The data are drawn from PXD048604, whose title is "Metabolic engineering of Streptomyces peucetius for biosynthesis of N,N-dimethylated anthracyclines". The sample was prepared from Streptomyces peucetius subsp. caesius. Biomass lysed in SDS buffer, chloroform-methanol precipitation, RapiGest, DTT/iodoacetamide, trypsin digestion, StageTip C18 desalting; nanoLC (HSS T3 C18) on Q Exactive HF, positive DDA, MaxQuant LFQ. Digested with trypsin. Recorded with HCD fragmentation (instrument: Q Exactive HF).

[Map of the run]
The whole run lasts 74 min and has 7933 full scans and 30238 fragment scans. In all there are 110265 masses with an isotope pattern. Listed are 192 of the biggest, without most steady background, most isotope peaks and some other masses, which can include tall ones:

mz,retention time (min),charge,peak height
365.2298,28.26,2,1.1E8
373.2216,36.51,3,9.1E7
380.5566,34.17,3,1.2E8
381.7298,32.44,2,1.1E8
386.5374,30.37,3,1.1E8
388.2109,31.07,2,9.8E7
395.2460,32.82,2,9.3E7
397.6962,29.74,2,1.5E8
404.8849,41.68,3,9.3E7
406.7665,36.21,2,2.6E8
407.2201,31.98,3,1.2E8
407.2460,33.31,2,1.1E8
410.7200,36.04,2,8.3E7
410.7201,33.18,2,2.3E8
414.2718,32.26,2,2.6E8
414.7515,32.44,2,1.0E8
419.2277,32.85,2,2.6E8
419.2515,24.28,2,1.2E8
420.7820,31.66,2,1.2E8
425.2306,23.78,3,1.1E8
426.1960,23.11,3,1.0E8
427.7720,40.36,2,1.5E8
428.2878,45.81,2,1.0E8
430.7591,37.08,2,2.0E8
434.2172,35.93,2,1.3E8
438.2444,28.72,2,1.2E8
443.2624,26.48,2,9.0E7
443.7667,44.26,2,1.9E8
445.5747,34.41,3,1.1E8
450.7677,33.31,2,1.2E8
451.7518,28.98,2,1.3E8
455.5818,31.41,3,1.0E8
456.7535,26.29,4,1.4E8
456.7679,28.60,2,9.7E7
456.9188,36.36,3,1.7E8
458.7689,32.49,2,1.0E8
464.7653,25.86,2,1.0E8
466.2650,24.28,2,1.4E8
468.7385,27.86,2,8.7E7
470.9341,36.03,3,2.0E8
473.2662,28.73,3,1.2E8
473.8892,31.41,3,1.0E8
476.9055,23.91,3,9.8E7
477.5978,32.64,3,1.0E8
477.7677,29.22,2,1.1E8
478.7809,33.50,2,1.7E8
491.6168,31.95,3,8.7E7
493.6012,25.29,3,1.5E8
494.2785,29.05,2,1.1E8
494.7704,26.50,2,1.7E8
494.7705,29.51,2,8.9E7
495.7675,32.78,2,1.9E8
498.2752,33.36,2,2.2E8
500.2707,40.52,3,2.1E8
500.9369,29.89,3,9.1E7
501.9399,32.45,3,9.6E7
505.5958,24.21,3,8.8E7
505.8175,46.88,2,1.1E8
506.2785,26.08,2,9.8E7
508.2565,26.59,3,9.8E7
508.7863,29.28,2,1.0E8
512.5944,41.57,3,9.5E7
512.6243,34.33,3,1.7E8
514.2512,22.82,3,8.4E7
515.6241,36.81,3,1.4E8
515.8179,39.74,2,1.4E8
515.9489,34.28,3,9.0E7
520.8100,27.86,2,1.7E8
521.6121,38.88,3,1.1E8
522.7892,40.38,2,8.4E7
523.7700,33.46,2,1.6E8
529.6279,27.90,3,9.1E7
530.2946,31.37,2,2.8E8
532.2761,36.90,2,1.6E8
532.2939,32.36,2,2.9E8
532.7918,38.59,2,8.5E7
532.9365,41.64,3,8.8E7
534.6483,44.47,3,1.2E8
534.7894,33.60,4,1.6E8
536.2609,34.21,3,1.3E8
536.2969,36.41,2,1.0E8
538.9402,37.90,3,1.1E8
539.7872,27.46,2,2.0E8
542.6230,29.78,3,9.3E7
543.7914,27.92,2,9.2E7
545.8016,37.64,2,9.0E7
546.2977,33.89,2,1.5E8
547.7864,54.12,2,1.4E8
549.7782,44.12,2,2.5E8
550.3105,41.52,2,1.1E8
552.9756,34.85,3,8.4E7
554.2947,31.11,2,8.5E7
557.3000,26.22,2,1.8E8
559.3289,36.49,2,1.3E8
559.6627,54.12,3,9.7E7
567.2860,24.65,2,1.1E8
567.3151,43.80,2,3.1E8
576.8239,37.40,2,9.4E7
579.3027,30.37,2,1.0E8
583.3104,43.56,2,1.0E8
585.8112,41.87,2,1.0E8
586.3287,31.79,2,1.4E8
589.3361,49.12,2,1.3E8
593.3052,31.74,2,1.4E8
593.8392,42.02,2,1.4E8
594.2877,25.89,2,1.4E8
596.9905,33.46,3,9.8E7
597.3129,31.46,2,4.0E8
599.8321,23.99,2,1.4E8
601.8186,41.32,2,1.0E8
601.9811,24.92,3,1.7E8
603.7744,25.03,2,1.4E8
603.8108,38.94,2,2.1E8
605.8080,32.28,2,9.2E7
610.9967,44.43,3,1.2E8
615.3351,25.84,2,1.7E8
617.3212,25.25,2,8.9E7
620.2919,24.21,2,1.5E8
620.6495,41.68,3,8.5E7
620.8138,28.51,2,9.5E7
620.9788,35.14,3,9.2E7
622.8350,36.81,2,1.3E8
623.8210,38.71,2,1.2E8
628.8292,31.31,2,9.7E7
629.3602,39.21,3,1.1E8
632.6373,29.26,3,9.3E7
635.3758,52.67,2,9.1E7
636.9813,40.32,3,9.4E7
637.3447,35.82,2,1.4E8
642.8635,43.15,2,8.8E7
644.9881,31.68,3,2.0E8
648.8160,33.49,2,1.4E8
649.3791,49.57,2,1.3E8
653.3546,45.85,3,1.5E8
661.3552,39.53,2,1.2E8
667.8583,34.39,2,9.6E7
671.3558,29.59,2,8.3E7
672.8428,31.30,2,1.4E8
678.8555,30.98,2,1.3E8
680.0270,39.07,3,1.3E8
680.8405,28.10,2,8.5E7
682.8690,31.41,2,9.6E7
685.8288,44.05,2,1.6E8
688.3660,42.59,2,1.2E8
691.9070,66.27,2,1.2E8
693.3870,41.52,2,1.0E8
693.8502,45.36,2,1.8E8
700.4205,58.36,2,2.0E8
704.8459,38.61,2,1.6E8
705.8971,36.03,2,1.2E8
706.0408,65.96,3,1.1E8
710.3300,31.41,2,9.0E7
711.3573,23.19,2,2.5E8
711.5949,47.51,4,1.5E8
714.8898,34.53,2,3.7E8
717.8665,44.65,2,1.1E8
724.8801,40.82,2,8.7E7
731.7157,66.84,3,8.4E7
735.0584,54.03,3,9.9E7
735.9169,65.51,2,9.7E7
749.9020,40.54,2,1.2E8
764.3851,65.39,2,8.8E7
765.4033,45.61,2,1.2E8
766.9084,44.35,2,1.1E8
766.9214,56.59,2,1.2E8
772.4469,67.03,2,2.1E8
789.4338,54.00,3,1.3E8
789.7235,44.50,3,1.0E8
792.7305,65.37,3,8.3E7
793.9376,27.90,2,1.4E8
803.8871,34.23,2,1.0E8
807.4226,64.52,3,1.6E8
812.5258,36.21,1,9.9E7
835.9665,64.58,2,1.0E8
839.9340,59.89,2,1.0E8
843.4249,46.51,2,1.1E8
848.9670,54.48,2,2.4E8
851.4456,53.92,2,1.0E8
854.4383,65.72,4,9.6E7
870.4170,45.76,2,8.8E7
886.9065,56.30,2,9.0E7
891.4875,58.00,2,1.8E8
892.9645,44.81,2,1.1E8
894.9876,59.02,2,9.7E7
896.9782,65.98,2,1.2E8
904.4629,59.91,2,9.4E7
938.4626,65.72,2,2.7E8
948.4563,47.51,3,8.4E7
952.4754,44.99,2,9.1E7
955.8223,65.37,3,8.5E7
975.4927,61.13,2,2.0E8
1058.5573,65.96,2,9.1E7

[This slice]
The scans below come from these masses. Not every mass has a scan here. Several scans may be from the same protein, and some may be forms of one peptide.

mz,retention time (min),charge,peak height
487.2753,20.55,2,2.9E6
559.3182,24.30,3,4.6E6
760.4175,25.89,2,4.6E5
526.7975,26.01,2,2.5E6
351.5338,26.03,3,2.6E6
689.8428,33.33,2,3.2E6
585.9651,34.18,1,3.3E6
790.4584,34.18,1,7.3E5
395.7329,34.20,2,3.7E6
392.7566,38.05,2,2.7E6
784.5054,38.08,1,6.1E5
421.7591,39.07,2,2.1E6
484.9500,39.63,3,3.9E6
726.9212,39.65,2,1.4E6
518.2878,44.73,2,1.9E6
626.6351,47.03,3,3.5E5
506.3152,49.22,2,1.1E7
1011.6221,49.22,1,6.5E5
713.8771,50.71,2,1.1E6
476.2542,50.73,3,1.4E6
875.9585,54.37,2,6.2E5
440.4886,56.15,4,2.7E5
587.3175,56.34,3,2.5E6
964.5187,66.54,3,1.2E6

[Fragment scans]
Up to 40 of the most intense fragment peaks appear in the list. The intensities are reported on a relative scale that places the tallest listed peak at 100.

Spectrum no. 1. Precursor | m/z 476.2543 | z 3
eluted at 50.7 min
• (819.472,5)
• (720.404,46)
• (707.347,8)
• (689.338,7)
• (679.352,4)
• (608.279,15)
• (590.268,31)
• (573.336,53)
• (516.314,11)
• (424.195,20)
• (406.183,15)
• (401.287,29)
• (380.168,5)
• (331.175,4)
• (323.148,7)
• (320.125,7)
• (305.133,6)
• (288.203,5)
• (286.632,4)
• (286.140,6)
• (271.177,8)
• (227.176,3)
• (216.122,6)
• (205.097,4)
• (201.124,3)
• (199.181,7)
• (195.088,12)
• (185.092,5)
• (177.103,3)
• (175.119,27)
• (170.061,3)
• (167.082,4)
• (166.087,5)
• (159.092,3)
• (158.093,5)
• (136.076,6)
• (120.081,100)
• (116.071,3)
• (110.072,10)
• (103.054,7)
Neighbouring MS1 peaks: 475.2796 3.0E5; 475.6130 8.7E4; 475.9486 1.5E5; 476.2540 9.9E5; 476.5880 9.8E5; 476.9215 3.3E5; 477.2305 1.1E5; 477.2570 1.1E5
Peptide: HGQTPSVFGDLLR, 99%
From: histidine kinase (OGH68_12040, A0ABY6I571)
Peak identities:
y1 175.12
y2 288.20
y3 401.29
y4 516.31
y5 573.34
y6 720.40
y7 819.47
b2 195.09
b3 323.15
b4 424.20
b6 608.28
b7 707.35
y1-NH3 158.09
y2-NH3 271.18
b3-H2O 305.13
b4-H2O 406.18
b6-H2O 590.27
b7-H2O 689.34
a7 679.35
PS-H2O internal 167.08
FG-CO internal 177.10
PS internal 185.09
LL-CO internal 199.18
FG internal 205.10
LL internal 227.18
TPS internal 286.14
FGD internal 320.13
H immonium 110.07
F immonium 120.08

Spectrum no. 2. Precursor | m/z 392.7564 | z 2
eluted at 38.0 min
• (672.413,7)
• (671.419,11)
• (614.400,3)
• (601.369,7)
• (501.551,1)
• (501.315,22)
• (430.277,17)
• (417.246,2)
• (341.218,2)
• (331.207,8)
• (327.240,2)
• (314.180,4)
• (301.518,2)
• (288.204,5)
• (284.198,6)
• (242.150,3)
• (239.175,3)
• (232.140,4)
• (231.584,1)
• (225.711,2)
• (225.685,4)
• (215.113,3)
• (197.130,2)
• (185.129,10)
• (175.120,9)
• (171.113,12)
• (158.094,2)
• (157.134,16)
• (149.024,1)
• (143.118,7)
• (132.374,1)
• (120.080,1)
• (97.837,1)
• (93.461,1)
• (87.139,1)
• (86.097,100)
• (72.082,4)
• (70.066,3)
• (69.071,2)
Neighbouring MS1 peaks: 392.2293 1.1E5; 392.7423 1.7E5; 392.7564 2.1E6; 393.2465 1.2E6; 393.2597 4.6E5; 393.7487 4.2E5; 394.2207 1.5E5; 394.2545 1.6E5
Peptide: LGLAVVGR, 99%
From: histidine kinase (OGH68_12040, A0ABY6I571)
Peak identities:
y1 175.12
y2 232.14
y3 331.21
y4 430.28
y5 501.32
y6 614.40
y7 671.42
b2 171.11
b3 284.20
y1-NH3 158.09
y2-NH3 215.11
y3-NH3 314.18
a2 143.12
LA-CO internal 157.13
LA internal 185.13
GLA internal 242.15
GLAV internal 341.22
V immonium 72.08
L/I immonium 86.10

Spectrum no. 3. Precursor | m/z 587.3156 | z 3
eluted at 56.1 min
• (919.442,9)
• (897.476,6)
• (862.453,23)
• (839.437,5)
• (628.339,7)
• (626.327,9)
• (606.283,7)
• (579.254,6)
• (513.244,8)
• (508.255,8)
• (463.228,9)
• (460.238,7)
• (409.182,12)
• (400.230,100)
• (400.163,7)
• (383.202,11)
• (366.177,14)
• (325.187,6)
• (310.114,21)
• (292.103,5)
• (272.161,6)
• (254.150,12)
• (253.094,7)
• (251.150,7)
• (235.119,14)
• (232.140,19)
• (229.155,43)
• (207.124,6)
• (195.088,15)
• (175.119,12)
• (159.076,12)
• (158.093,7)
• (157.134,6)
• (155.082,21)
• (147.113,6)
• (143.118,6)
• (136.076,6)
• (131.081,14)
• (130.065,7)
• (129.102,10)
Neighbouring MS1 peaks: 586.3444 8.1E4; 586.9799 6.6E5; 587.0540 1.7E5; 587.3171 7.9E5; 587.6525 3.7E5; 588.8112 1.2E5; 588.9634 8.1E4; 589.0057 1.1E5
Peptide: SALFDHLLPHLDPGAR isolated at M+1, 90%
Peak identities:
y1 175.12
y4 400.23
y6 628.34
y7++ 383.20
y8 862.45
b2 159.08
b3 272.16
b8 897.48
y1-NH3 158.09
b3-H2O 254.15
a2 131.08
PG internal 155.08
PH-CO internal 207.12
PH internal 235.12
HL internal 251.15
DH internal 253.09
DHL internal 366.18
FDH internal 400.16
PHLD internal 463.23
LFDH internal 513.24

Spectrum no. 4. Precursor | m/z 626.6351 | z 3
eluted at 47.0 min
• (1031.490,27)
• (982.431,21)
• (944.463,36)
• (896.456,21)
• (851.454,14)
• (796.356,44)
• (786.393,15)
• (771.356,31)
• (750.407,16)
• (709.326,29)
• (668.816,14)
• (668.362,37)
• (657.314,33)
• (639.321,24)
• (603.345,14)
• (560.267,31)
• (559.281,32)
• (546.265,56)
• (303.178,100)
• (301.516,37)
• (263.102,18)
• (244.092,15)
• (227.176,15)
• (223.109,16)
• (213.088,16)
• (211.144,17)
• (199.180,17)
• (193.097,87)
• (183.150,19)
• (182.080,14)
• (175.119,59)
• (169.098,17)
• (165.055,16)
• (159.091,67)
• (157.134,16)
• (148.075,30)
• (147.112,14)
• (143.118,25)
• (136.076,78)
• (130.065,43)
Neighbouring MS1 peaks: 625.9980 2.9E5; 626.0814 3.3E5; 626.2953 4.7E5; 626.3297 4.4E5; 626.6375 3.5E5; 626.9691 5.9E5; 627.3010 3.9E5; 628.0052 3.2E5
Peptide: KVDPDLPMWSYGADQR, 90%
Peak identities:
y1 175.12
y2 303.18
y5 546.27
y6 709.33
y7 796.36
y8 982.43
b6 668.36
b8 896.46
b2-NH3 211.14
DP internal 213.09
DQ internal 244.09
Y immonium 136.08
W immonium 159.09

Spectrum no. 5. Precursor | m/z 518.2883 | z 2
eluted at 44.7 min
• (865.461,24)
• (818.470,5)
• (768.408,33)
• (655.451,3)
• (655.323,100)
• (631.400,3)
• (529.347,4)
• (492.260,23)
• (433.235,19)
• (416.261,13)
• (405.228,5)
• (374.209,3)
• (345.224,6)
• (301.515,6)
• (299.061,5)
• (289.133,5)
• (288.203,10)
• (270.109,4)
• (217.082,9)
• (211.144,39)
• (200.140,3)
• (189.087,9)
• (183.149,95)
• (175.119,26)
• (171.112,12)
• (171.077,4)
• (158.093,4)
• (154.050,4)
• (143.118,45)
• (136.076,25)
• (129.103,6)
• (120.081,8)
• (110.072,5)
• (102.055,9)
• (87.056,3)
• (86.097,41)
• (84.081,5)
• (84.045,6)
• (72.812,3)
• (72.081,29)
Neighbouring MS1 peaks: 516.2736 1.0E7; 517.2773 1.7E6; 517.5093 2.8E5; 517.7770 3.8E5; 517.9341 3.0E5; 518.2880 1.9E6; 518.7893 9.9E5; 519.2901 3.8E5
Peptide: AVPLYSVMR, 99%
From: histidine kinase (OGH68_12040, A0ABY6I571)
Peak identities:
y1 175.12
y3 405.23
y4 492.26
y5 655.32
y6 768.41
y7 865.46
y7++ 433.24
b2 171.11
y1-NH3 158.09
y2-NH3 289.13
a2 143.12
PL-CO internal 183.15
PL internal 211.14
PLY internal 374.21
V immonium 72.08
L/I immonium 86.10
Y immonium 136.08

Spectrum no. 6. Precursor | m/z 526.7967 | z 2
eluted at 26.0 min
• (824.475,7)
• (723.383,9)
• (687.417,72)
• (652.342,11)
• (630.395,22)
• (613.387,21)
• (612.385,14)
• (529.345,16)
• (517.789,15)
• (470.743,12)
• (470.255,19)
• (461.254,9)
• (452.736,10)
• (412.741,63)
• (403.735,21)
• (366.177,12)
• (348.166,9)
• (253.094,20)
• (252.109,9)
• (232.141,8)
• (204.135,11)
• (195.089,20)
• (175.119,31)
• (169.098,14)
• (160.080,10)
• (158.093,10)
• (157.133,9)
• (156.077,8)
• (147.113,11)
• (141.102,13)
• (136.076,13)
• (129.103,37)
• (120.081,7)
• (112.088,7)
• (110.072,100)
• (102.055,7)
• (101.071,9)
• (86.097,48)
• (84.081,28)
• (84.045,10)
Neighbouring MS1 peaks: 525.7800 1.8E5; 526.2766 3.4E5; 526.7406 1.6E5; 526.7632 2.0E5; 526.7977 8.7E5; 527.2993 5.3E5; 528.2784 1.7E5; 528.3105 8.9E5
Peptide: IDHGTALIGR, 99%
From: histidine kinase (OGH68_12040, A0ABY6I571)
Peak identities:
y1 175.12
y2 232.14
y5 529.35
y6 630.40
y7 687.42
y8 824.48
y8++ 412.74
y9++ 470.26
b3 366.18
y1-NH3 158.09
y6-H2O 612.39
y8-H2O++ 403.74
y9-H2O++ 461.25
b3-H2O 348.17
prec-H2O++ 517.79
HG internal 195.09
DH internal 253.09
L/I immonium 86.10
H immonium 110.07
R-NH3 immonium 112.09

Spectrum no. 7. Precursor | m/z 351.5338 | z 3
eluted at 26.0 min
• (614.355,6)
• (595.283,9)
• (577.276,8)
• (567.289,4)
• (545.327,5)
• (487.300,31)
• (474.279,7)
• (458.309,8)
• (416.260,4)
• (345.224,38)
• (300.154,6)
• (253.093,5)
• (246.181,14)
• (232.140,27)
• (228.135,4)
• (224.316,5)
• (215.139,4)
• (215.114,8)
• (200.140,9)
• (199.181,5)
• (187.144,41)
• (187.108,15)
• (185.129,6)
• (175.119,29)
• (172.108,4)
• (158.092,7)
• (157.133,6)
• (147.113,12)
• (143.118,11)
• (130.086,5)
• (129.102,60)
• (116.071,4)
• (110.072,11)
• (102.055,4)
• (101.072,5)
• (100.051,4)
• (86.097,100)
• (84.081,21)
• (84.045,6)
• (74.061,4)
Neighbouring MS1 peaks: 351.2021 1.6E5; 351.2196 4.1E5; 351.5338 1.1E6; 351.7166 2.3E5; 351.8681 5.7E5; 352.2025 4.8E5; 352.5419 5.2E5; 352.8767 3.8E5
Peptide: IDHGTALIGR, 90%
From: histidine kinase (OGH68_12040, A0ABY6I571)
Peak identities:
y1 175.12
y2 232.14
y3 345.22
y4 458.31
b6 595.28
y1-NH3 158.09
y2-NH3 215.11
b6-H2O 577.28
a6 567.29
AL-CO internal 157.13
AL internal 185.13
DH internal 253.09
T immonium 74.06
L/I immonium 86.10
H immonium 110.07

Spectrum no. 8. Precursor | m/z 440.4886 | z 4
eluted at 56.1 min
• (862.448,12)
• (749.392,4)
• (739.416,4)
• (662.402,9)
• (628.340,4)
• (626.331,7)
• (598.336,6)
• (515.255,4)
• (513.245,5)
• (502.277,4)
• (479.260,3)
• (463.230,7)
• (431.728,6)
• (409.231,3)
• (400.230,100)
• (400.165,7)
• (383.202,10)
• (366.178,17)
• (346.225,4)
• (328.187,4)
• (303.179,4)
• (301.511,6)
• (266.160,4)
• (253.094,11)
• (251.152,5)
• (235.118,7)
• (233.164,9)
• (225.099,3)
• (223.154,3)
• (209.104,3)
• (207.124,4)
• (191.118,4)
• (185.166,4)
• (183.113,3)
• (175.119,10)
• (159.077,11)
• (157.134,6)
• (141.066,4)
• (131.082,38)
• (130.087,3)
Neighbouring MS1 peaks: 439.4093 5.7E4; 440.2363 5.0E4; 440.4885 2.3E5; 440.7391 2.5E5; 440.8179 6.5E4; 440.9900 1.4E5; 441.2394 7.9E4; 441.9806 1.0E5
Peptide: SALFDHLLPHLDPGAR, 99%
Peak identities:
y1 175.12
y3 303.18
y4 400.23
y5 515.26
y6 628.34
y7++ 383.20
y8 862.45
y8++ 431.73
y11+++ 409.23
b2 159.08
y9-H2O++ 479.26
b2-H2O 141.07
a2 131.08
PH-CO internal 207.12
HL-CO internal 223.15
DH-CO internal 225.10
PH internal 235.12
HL internal 251.15
DH internal 253.09
DHL internal 366.18
PHLD internal 463.23
LFDH internal 513.25

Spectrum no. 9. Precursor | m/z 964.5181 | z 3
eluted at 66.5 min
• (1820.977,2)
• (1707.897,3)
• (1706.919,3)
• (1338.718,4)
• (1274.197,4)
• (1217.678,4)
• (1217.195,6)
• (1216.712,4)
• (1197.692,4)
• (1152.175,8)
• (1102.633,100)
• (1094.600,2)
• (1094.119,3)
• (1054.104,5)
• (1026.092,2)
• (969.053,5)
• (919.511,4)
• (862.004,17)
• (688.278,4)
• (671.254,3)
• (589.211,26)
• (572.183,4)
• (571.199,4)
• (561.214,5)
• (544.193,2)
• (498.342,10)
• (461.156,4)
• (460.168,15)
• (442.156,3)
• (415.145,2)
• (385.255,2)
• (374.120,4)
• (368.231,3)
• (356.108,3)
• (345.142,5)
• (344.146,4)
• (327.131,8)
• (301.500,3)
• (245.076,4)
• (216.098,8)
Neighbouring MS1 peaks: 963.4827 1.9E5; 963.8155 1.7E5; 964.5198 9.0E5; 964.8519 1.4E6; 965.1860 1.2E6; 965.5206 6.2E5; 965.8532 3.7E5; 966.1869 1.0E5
Peptide: [Carbamidomethyl]-ASEDEVPGLVDAAINRPFALAAELPLR, 30%
Peak identities:
y3 385.26
y4 498.34
y11 1197.69
y16++ 862.00
y17++ 919.51
y18++ 969.05
y20++ 1054.10
y21++ 1102.63
y22++ 1152.18
y24++ 1274.20
y25++ 1338.72
b2 216.10
b3 345.14
b4 460.17
b5 589.21
b6 688.28
y3-NH3 368.23
y17-NH3 1820.98
y21-NH3++ 1094.12
b3-H2O 327.13
b4-H2O 442.16
b5-H2O 571.20
a5 561.21
ED internal 245.08
DEV internal 344.15
EDE-H2O internal 356.11
EDE internal 374.12

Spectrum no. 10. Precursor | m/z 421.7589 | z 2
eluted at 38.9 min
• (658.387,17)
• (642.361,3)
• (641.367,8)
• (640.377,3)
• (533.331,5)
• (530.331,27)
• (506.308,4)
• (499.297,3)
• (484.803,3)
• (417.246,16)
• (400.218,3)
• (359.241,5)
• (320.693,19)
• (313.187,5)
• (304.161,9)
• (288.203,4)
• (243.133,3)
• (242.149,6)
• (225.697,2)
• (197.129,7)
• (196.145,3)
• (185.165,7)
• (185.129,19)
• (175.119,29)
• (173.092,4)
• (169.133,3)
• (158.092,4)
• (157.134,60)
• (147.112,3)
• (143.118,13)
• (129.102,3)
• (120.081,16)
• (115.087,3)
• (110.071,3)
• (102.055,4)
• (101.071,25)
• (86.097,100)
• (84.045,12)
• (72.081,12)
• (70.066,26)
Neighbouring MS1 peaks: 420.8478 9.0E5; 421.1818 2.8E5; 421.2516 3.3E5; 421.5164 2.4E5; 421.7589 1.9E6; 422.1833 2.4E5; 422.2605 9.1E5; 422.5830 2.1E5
Peptide: ALQLLER, 99%
From: ATP-binding cassette domain-containing protein (OGH68_23205, A0ABY6IB39)
Peak identities:
y1 175.12
y2 304.16
y3 417.25
y4 530.33
y5 658.39
b2 185.13
b3 313.19
y1-NH3 158.09
y3-NH3 400.22
y5-H2O 640.38
y5-NH3 641.37
y5-H2O++ 320.69
a2 157.13
LQ internal 242.15
LE internal 243.13
E-H2O immonium 84.05
L/I immonium 86.10
Q immonium 101.07
E immonium 102.06

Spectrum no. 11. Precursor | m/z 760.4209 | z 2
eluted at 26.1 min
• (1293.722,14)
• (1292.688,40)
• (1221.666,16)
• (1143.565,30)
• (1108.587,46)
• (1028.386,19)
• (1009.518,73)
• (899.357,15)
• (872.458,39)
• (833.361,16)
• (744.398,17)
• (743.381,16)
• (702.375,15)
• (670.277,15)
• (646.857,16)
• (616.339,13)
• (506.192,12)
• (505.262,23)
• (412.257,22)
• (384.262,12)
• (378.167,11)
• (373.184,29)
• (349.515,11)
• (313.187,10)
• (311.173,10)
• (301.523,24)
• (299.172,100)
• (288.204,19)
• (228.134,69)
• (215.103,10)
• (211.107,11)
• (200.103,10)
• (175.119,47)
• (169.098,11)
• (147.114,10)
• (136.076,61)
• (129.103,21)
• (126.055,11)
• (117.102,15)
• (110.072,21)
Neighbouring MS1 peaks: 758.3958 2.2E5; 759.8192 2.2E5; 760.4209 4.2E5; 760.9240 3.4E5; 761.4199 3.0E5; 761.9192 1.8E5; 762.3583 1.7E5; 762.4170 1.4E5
Peptide: VQAIVHQQAQELR, 99%
From: histidine kinase (OGH68_12040, A0ABY6I571)
Peak identities:
y1 175.12
y2 288.20
y5 616.34
y6 744.40
y7 872.46
y8 1009.52
y8++ 505.26
y9 1108.59
y10 1221.67
y11++ 646.86
b2 228.13
b3 299.17
b4 412.26
y12-NH3++ 702.38
b2-NH3 211.11
a4 384.26
QA internal 200.10
QAI internal 313.19
H immonium 110.07

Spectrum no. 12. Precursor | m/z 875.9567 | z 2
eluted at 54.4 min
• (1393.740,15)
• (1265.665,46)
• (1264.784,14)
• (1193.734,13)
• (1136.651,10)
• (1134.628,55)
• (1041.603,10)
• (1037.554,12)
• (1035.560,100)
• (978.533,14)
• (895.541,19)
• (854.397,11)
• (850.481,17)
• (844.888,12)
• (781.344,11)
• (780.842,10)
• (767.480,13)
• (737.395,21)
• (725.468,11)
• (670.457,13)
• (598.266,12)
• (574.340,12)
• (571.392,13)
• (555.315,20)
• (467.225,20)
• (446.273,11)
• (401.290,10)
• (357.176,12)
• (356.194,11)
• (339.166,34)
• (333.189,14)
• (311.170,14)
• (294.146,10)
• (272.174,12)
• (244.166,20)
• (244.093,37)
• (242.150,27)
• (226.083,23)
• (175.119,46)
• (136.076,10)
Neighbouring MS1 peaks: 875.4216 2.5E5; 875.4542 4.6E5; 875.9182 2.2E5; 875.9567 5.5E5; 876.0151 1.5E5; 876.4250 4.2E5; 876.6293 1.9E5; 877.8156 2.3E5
Peptide: ENLQMVGQLYQLSAR isolated at M+1, 99%
From: ATP-binding cassette domain-containing protein (OGH68_23205, A0ABY6IB39)
Peak identities:
y1 175.12
y3 333.19
y4 446.27
y6 737.40
y7 850.48
y8 978.53
y9 1035.56
y10 1134.63
y11 1265.67
y12 1393.74
b2 244.09
b3 357.18
b2-H2O 226.08
b3-H2O 339.17
b4-H2O 467.23
b5-H2O 598.27
LQ internal 242.15
NLQ internal 356.19
Y immonium 136.08

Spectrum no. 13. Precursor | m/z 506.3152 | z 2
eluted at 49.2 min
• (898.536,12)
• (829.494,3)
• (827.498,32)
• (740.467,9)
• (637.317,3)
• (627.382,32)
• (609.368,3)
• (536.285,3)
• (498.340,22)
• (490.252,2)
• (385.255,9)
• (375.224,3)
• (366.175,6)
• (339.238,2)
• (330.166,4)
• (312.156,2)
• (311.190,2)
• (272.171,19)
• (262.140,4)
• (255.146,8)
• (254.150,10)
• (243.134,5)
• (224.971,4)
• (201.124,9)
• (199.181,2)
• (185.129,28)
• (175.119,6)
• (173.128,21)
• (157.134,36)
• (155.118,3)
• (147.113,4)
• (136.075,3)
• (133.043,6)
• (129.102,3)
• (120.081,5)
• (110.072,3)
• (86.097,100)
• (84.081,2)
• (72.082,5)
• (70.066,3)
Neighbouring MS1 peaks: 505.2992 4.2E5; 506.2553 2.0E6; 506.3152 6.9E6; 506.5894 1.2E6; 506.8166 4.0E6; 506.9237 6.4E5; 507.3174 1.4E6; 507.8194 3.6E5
Peptide: IASLELIPR, 99%
Peak identities:
y1 175.12
y2 272.17
y3 385.26
y4 498.34
y7 827.50
y8 898.54
b2 185.13
y2-NH3 255.15
b3-H2O 254.15
b6-H2O 609.37
a2 157.13
SL-CO internal 173.13
SL internal 201.12
LE internal 243.13
SLE-H2O internal 312.16
SLE internal 330.17
P immonium 70.07
L/I immonium 86.10
Likely also present: IDHIGIAC[Carbamidomethyl]FDLDK, 3+, precursor 506.26. Ions: y1 147.11, y2 262.14, b3 366.18, y3 375.22, y4 490.25, b5 536.29, y5 637.32

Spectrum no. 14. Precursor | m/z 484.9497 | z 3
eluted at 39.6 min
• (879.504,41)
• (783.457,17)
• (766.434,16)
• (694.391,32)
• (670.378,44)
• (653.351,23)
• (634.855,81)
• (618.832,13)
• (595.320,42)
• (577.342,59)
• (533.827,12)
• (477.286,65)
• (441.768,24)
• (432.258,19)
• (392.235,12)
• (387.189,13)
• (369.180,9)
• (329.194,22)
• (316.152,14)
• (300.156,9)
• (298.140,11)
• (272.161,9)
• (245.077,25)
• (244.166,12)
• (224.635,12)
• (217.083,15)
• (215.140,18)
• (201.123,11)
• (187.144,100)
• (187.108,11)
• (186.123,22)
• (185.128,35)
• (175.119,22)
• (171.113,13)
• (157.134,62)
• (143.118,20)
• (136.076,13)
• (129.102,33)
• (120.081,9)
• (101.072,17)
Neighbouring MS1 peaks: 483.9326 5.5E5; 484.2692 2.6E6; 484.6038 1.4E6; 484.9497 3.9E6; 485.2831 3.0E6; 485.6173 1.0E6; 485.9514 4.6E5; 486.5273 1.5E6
Peptide: LADSIAVLGGARPGR, 99%
From: histidine kinase (OGH68_12040, A0ABY6I571)
Peak identities:
y1 175.12
y3 329.19
y8++ 392.24
y9++ 441.77
y10++ 477.29
y11++ 533.83
y12++ 577.34
y13++ 634.86
b2 185.13
b3 300.16
b4 387.19
b7 670.38
b8 783.46
y7-NH3 653.35
y8-NH3 766.43
b4-H2O 369.18
b10-H2O 879.50
a2 157.13
a3 272.16
AV-CO internal 143.12
AV internal 171.11
SI internal 201.12
DSI-H2O internal 298.14
DSI internal 316.15

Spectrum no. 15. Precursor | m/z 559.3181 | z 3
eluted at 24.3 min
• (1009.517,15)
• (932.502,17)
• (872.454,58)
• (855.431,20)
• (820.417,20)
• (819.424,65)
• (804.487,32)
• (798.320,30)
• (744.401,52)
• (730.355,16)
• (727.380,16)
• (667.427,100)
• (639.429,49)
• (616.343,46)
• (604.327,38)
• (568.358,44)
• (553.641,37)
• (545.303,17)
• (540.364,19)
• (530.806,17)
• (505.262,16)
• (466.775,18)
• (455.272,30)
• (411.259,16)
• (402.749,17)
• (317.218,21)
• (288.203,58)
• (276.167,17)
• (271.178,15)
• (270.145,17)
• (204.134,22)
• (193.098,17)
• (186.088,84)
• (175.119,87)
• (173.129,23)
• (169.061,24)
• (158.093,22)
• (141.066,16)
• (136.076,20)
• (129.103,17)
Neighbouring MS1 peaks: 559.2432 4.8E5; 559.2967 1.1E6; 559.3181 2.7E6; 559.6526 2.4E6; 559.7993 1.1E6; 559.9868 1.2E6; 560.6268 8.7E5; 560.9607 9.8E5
Against scan 11, the neutral mass is about 156.11 Da heavier. Shared peaks include scan 11's y1, y2, y5, y6, y7, y8 and y8++. Shifted by that mass: scan 11's b3 to 455.27 (b4 here), b4 to 568.36 (b5 here).
Peptide: RVQAIVHQQAQELR, 99%
From: histidine kinase (OGH68_12040, A0ABY6I571)
Peak identities:
y1 175.12
y2 288.20
y4 545.30
y5 616.34
y6 744.40
y7 872.45
y8 1009.52
y8++ 505.26
b4 455.27
b5 568.36
b6 667.43
b7 804.49
b7++ 402.75
b8++ 466.78
b9++ 530.81
y1-NH3 158.09
y2-NH3 271.18
y6-NH3 727.38
y7-NH3 855.43
b5-NH3++ 276.17
a5 540.36
a6 639.43
prec-NH3+++ 553.64
Likely also present: ANISQGTELGK, 2+, precursor 559.30. Ions: b2 186.09, y2 204.13, y3 317.22, y6 604.33, y8 819.42, y9 932.50

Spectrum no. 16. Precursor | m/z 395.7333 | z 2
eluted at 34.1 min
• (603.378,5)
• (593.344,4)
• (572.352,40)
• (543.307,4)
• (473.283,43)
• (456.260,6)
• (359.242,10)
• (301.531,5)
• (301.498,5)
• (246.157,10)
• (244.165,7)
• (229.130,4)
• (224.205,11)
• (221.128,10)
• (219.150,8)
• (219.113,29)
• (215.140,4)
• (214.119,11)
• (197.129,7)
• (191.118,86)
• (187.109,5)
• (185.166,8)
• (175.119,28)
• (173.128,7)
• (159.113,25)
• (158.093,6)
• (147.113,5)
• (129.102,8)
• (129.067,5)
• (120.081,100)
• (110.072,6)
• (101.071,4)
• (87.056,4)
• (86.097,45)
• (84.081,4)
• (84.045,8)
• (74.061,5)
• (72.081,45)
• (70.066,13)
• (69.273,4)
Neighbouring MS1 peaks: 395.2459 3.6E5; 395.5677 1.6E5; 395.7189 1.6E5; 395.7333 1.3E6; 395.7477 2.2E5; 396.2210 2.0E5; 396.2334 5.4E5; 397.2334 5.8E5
Peptide: AFVNIAR, 98%
From: histidine kinase (OGH68_12040, A0ABY6I571)
Peak identities:
y1 175.12
y2 246.16
y3 359.24
y4 473.28
y5 572.35
b2 219.11
y1-NH3 158.09
y2-NH3 229.13
y4-NH3 456.26
a2 191.12
VN internal 214.12
V immonium 72.08
L/I immonium 86.10
N immonium 87.06
F immonium 120.08

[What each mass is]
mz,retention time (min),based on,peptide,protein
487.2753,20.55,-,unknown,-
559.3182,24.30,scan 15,RVQAIVHQQAQELR,histidine kinase (A0ABY6I571)
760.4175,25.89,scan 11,VQAIVHQQAQELR,histidine kinase (A0ABY6I571)
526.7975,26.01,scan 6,IDHGTALIGR,histidine kinase (A0ABY6I571)
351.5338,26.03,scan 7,IDHGTALIGR,histidine kinase (A0ABY6I571)
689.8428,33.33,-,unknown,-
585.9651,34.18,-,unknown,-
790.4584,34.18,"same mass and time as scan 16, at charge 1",AFVNIAR,histidine kinase (A0ABY6I571)
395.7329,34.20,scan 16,AFVNIAR,histidine kinase (A0ABY6I571)
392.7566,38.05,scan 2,LGLAVVGR,histidine kinase (A0ABY6I571)
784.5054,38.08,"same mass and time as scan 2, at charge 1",LGLAVVGR,histidine kinase (A0ABY6I571)
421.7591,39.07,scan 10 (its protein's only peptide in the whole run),ALQLLER,ATP-binding cassette domain-containing protein (A0ABY6IB39) (rests on one peptide)
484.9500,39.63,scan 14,LADSIAVLGGARPGR,histidine kinase (A0ABY6I571)
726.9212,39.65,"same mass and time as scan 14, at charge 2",LADSIAVLGGARPGR,histidine kinase (A0ABY6I571)
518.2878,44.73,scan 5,AVPLYSVMR,histidine kinase (A0ABY6I571)
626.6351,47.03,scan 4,KVDPDLPMWSYGADQR,-
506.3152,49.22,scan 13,IASLELIPR,-
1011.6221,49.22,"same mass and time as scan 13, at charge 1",IASLELIPR,-
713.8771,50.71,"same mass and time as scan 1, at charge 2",HGQTPSVFGDLLR,histidine kinase (A0ABY6I571)
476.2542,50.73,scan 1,HGQTPSVFGDLLR,histidine kinase (A0ABY6I571)
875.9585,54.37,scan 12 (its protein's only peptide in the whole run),ENLQMVGQLYQLSAR isolated at M+1,ATP-binding cassette domain-containing protein (A0ABY6IB39) (rests on one peptide)
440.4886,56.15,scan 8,SALFDHLLPHLDPGAR,-
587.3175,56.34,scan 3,SALFDHLLPHLDPGAR isolated at M+1,-
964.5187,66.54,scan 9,[Carbamidomethyl]-ASEDEVPGLVDAAINRPFALAAELPLR (only a guess),-

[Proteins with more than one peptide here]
- Scans 1, 2, 5, 6, 7, 11, 14, 15 and 16: 8 peptides of histidine kinase (OGH68_12040, A0ABY6I571). These scans cover residues 149-169, 175-212, 217-225 and 328-335 of its 510 residues.
- Scans 10 and 12: 2 peptides of ATP-binding cassette domain-containing protein (OGH68_23205, A0ABY6IB39). These scans cover residues 96-110 and 116-122 of its 337 residues.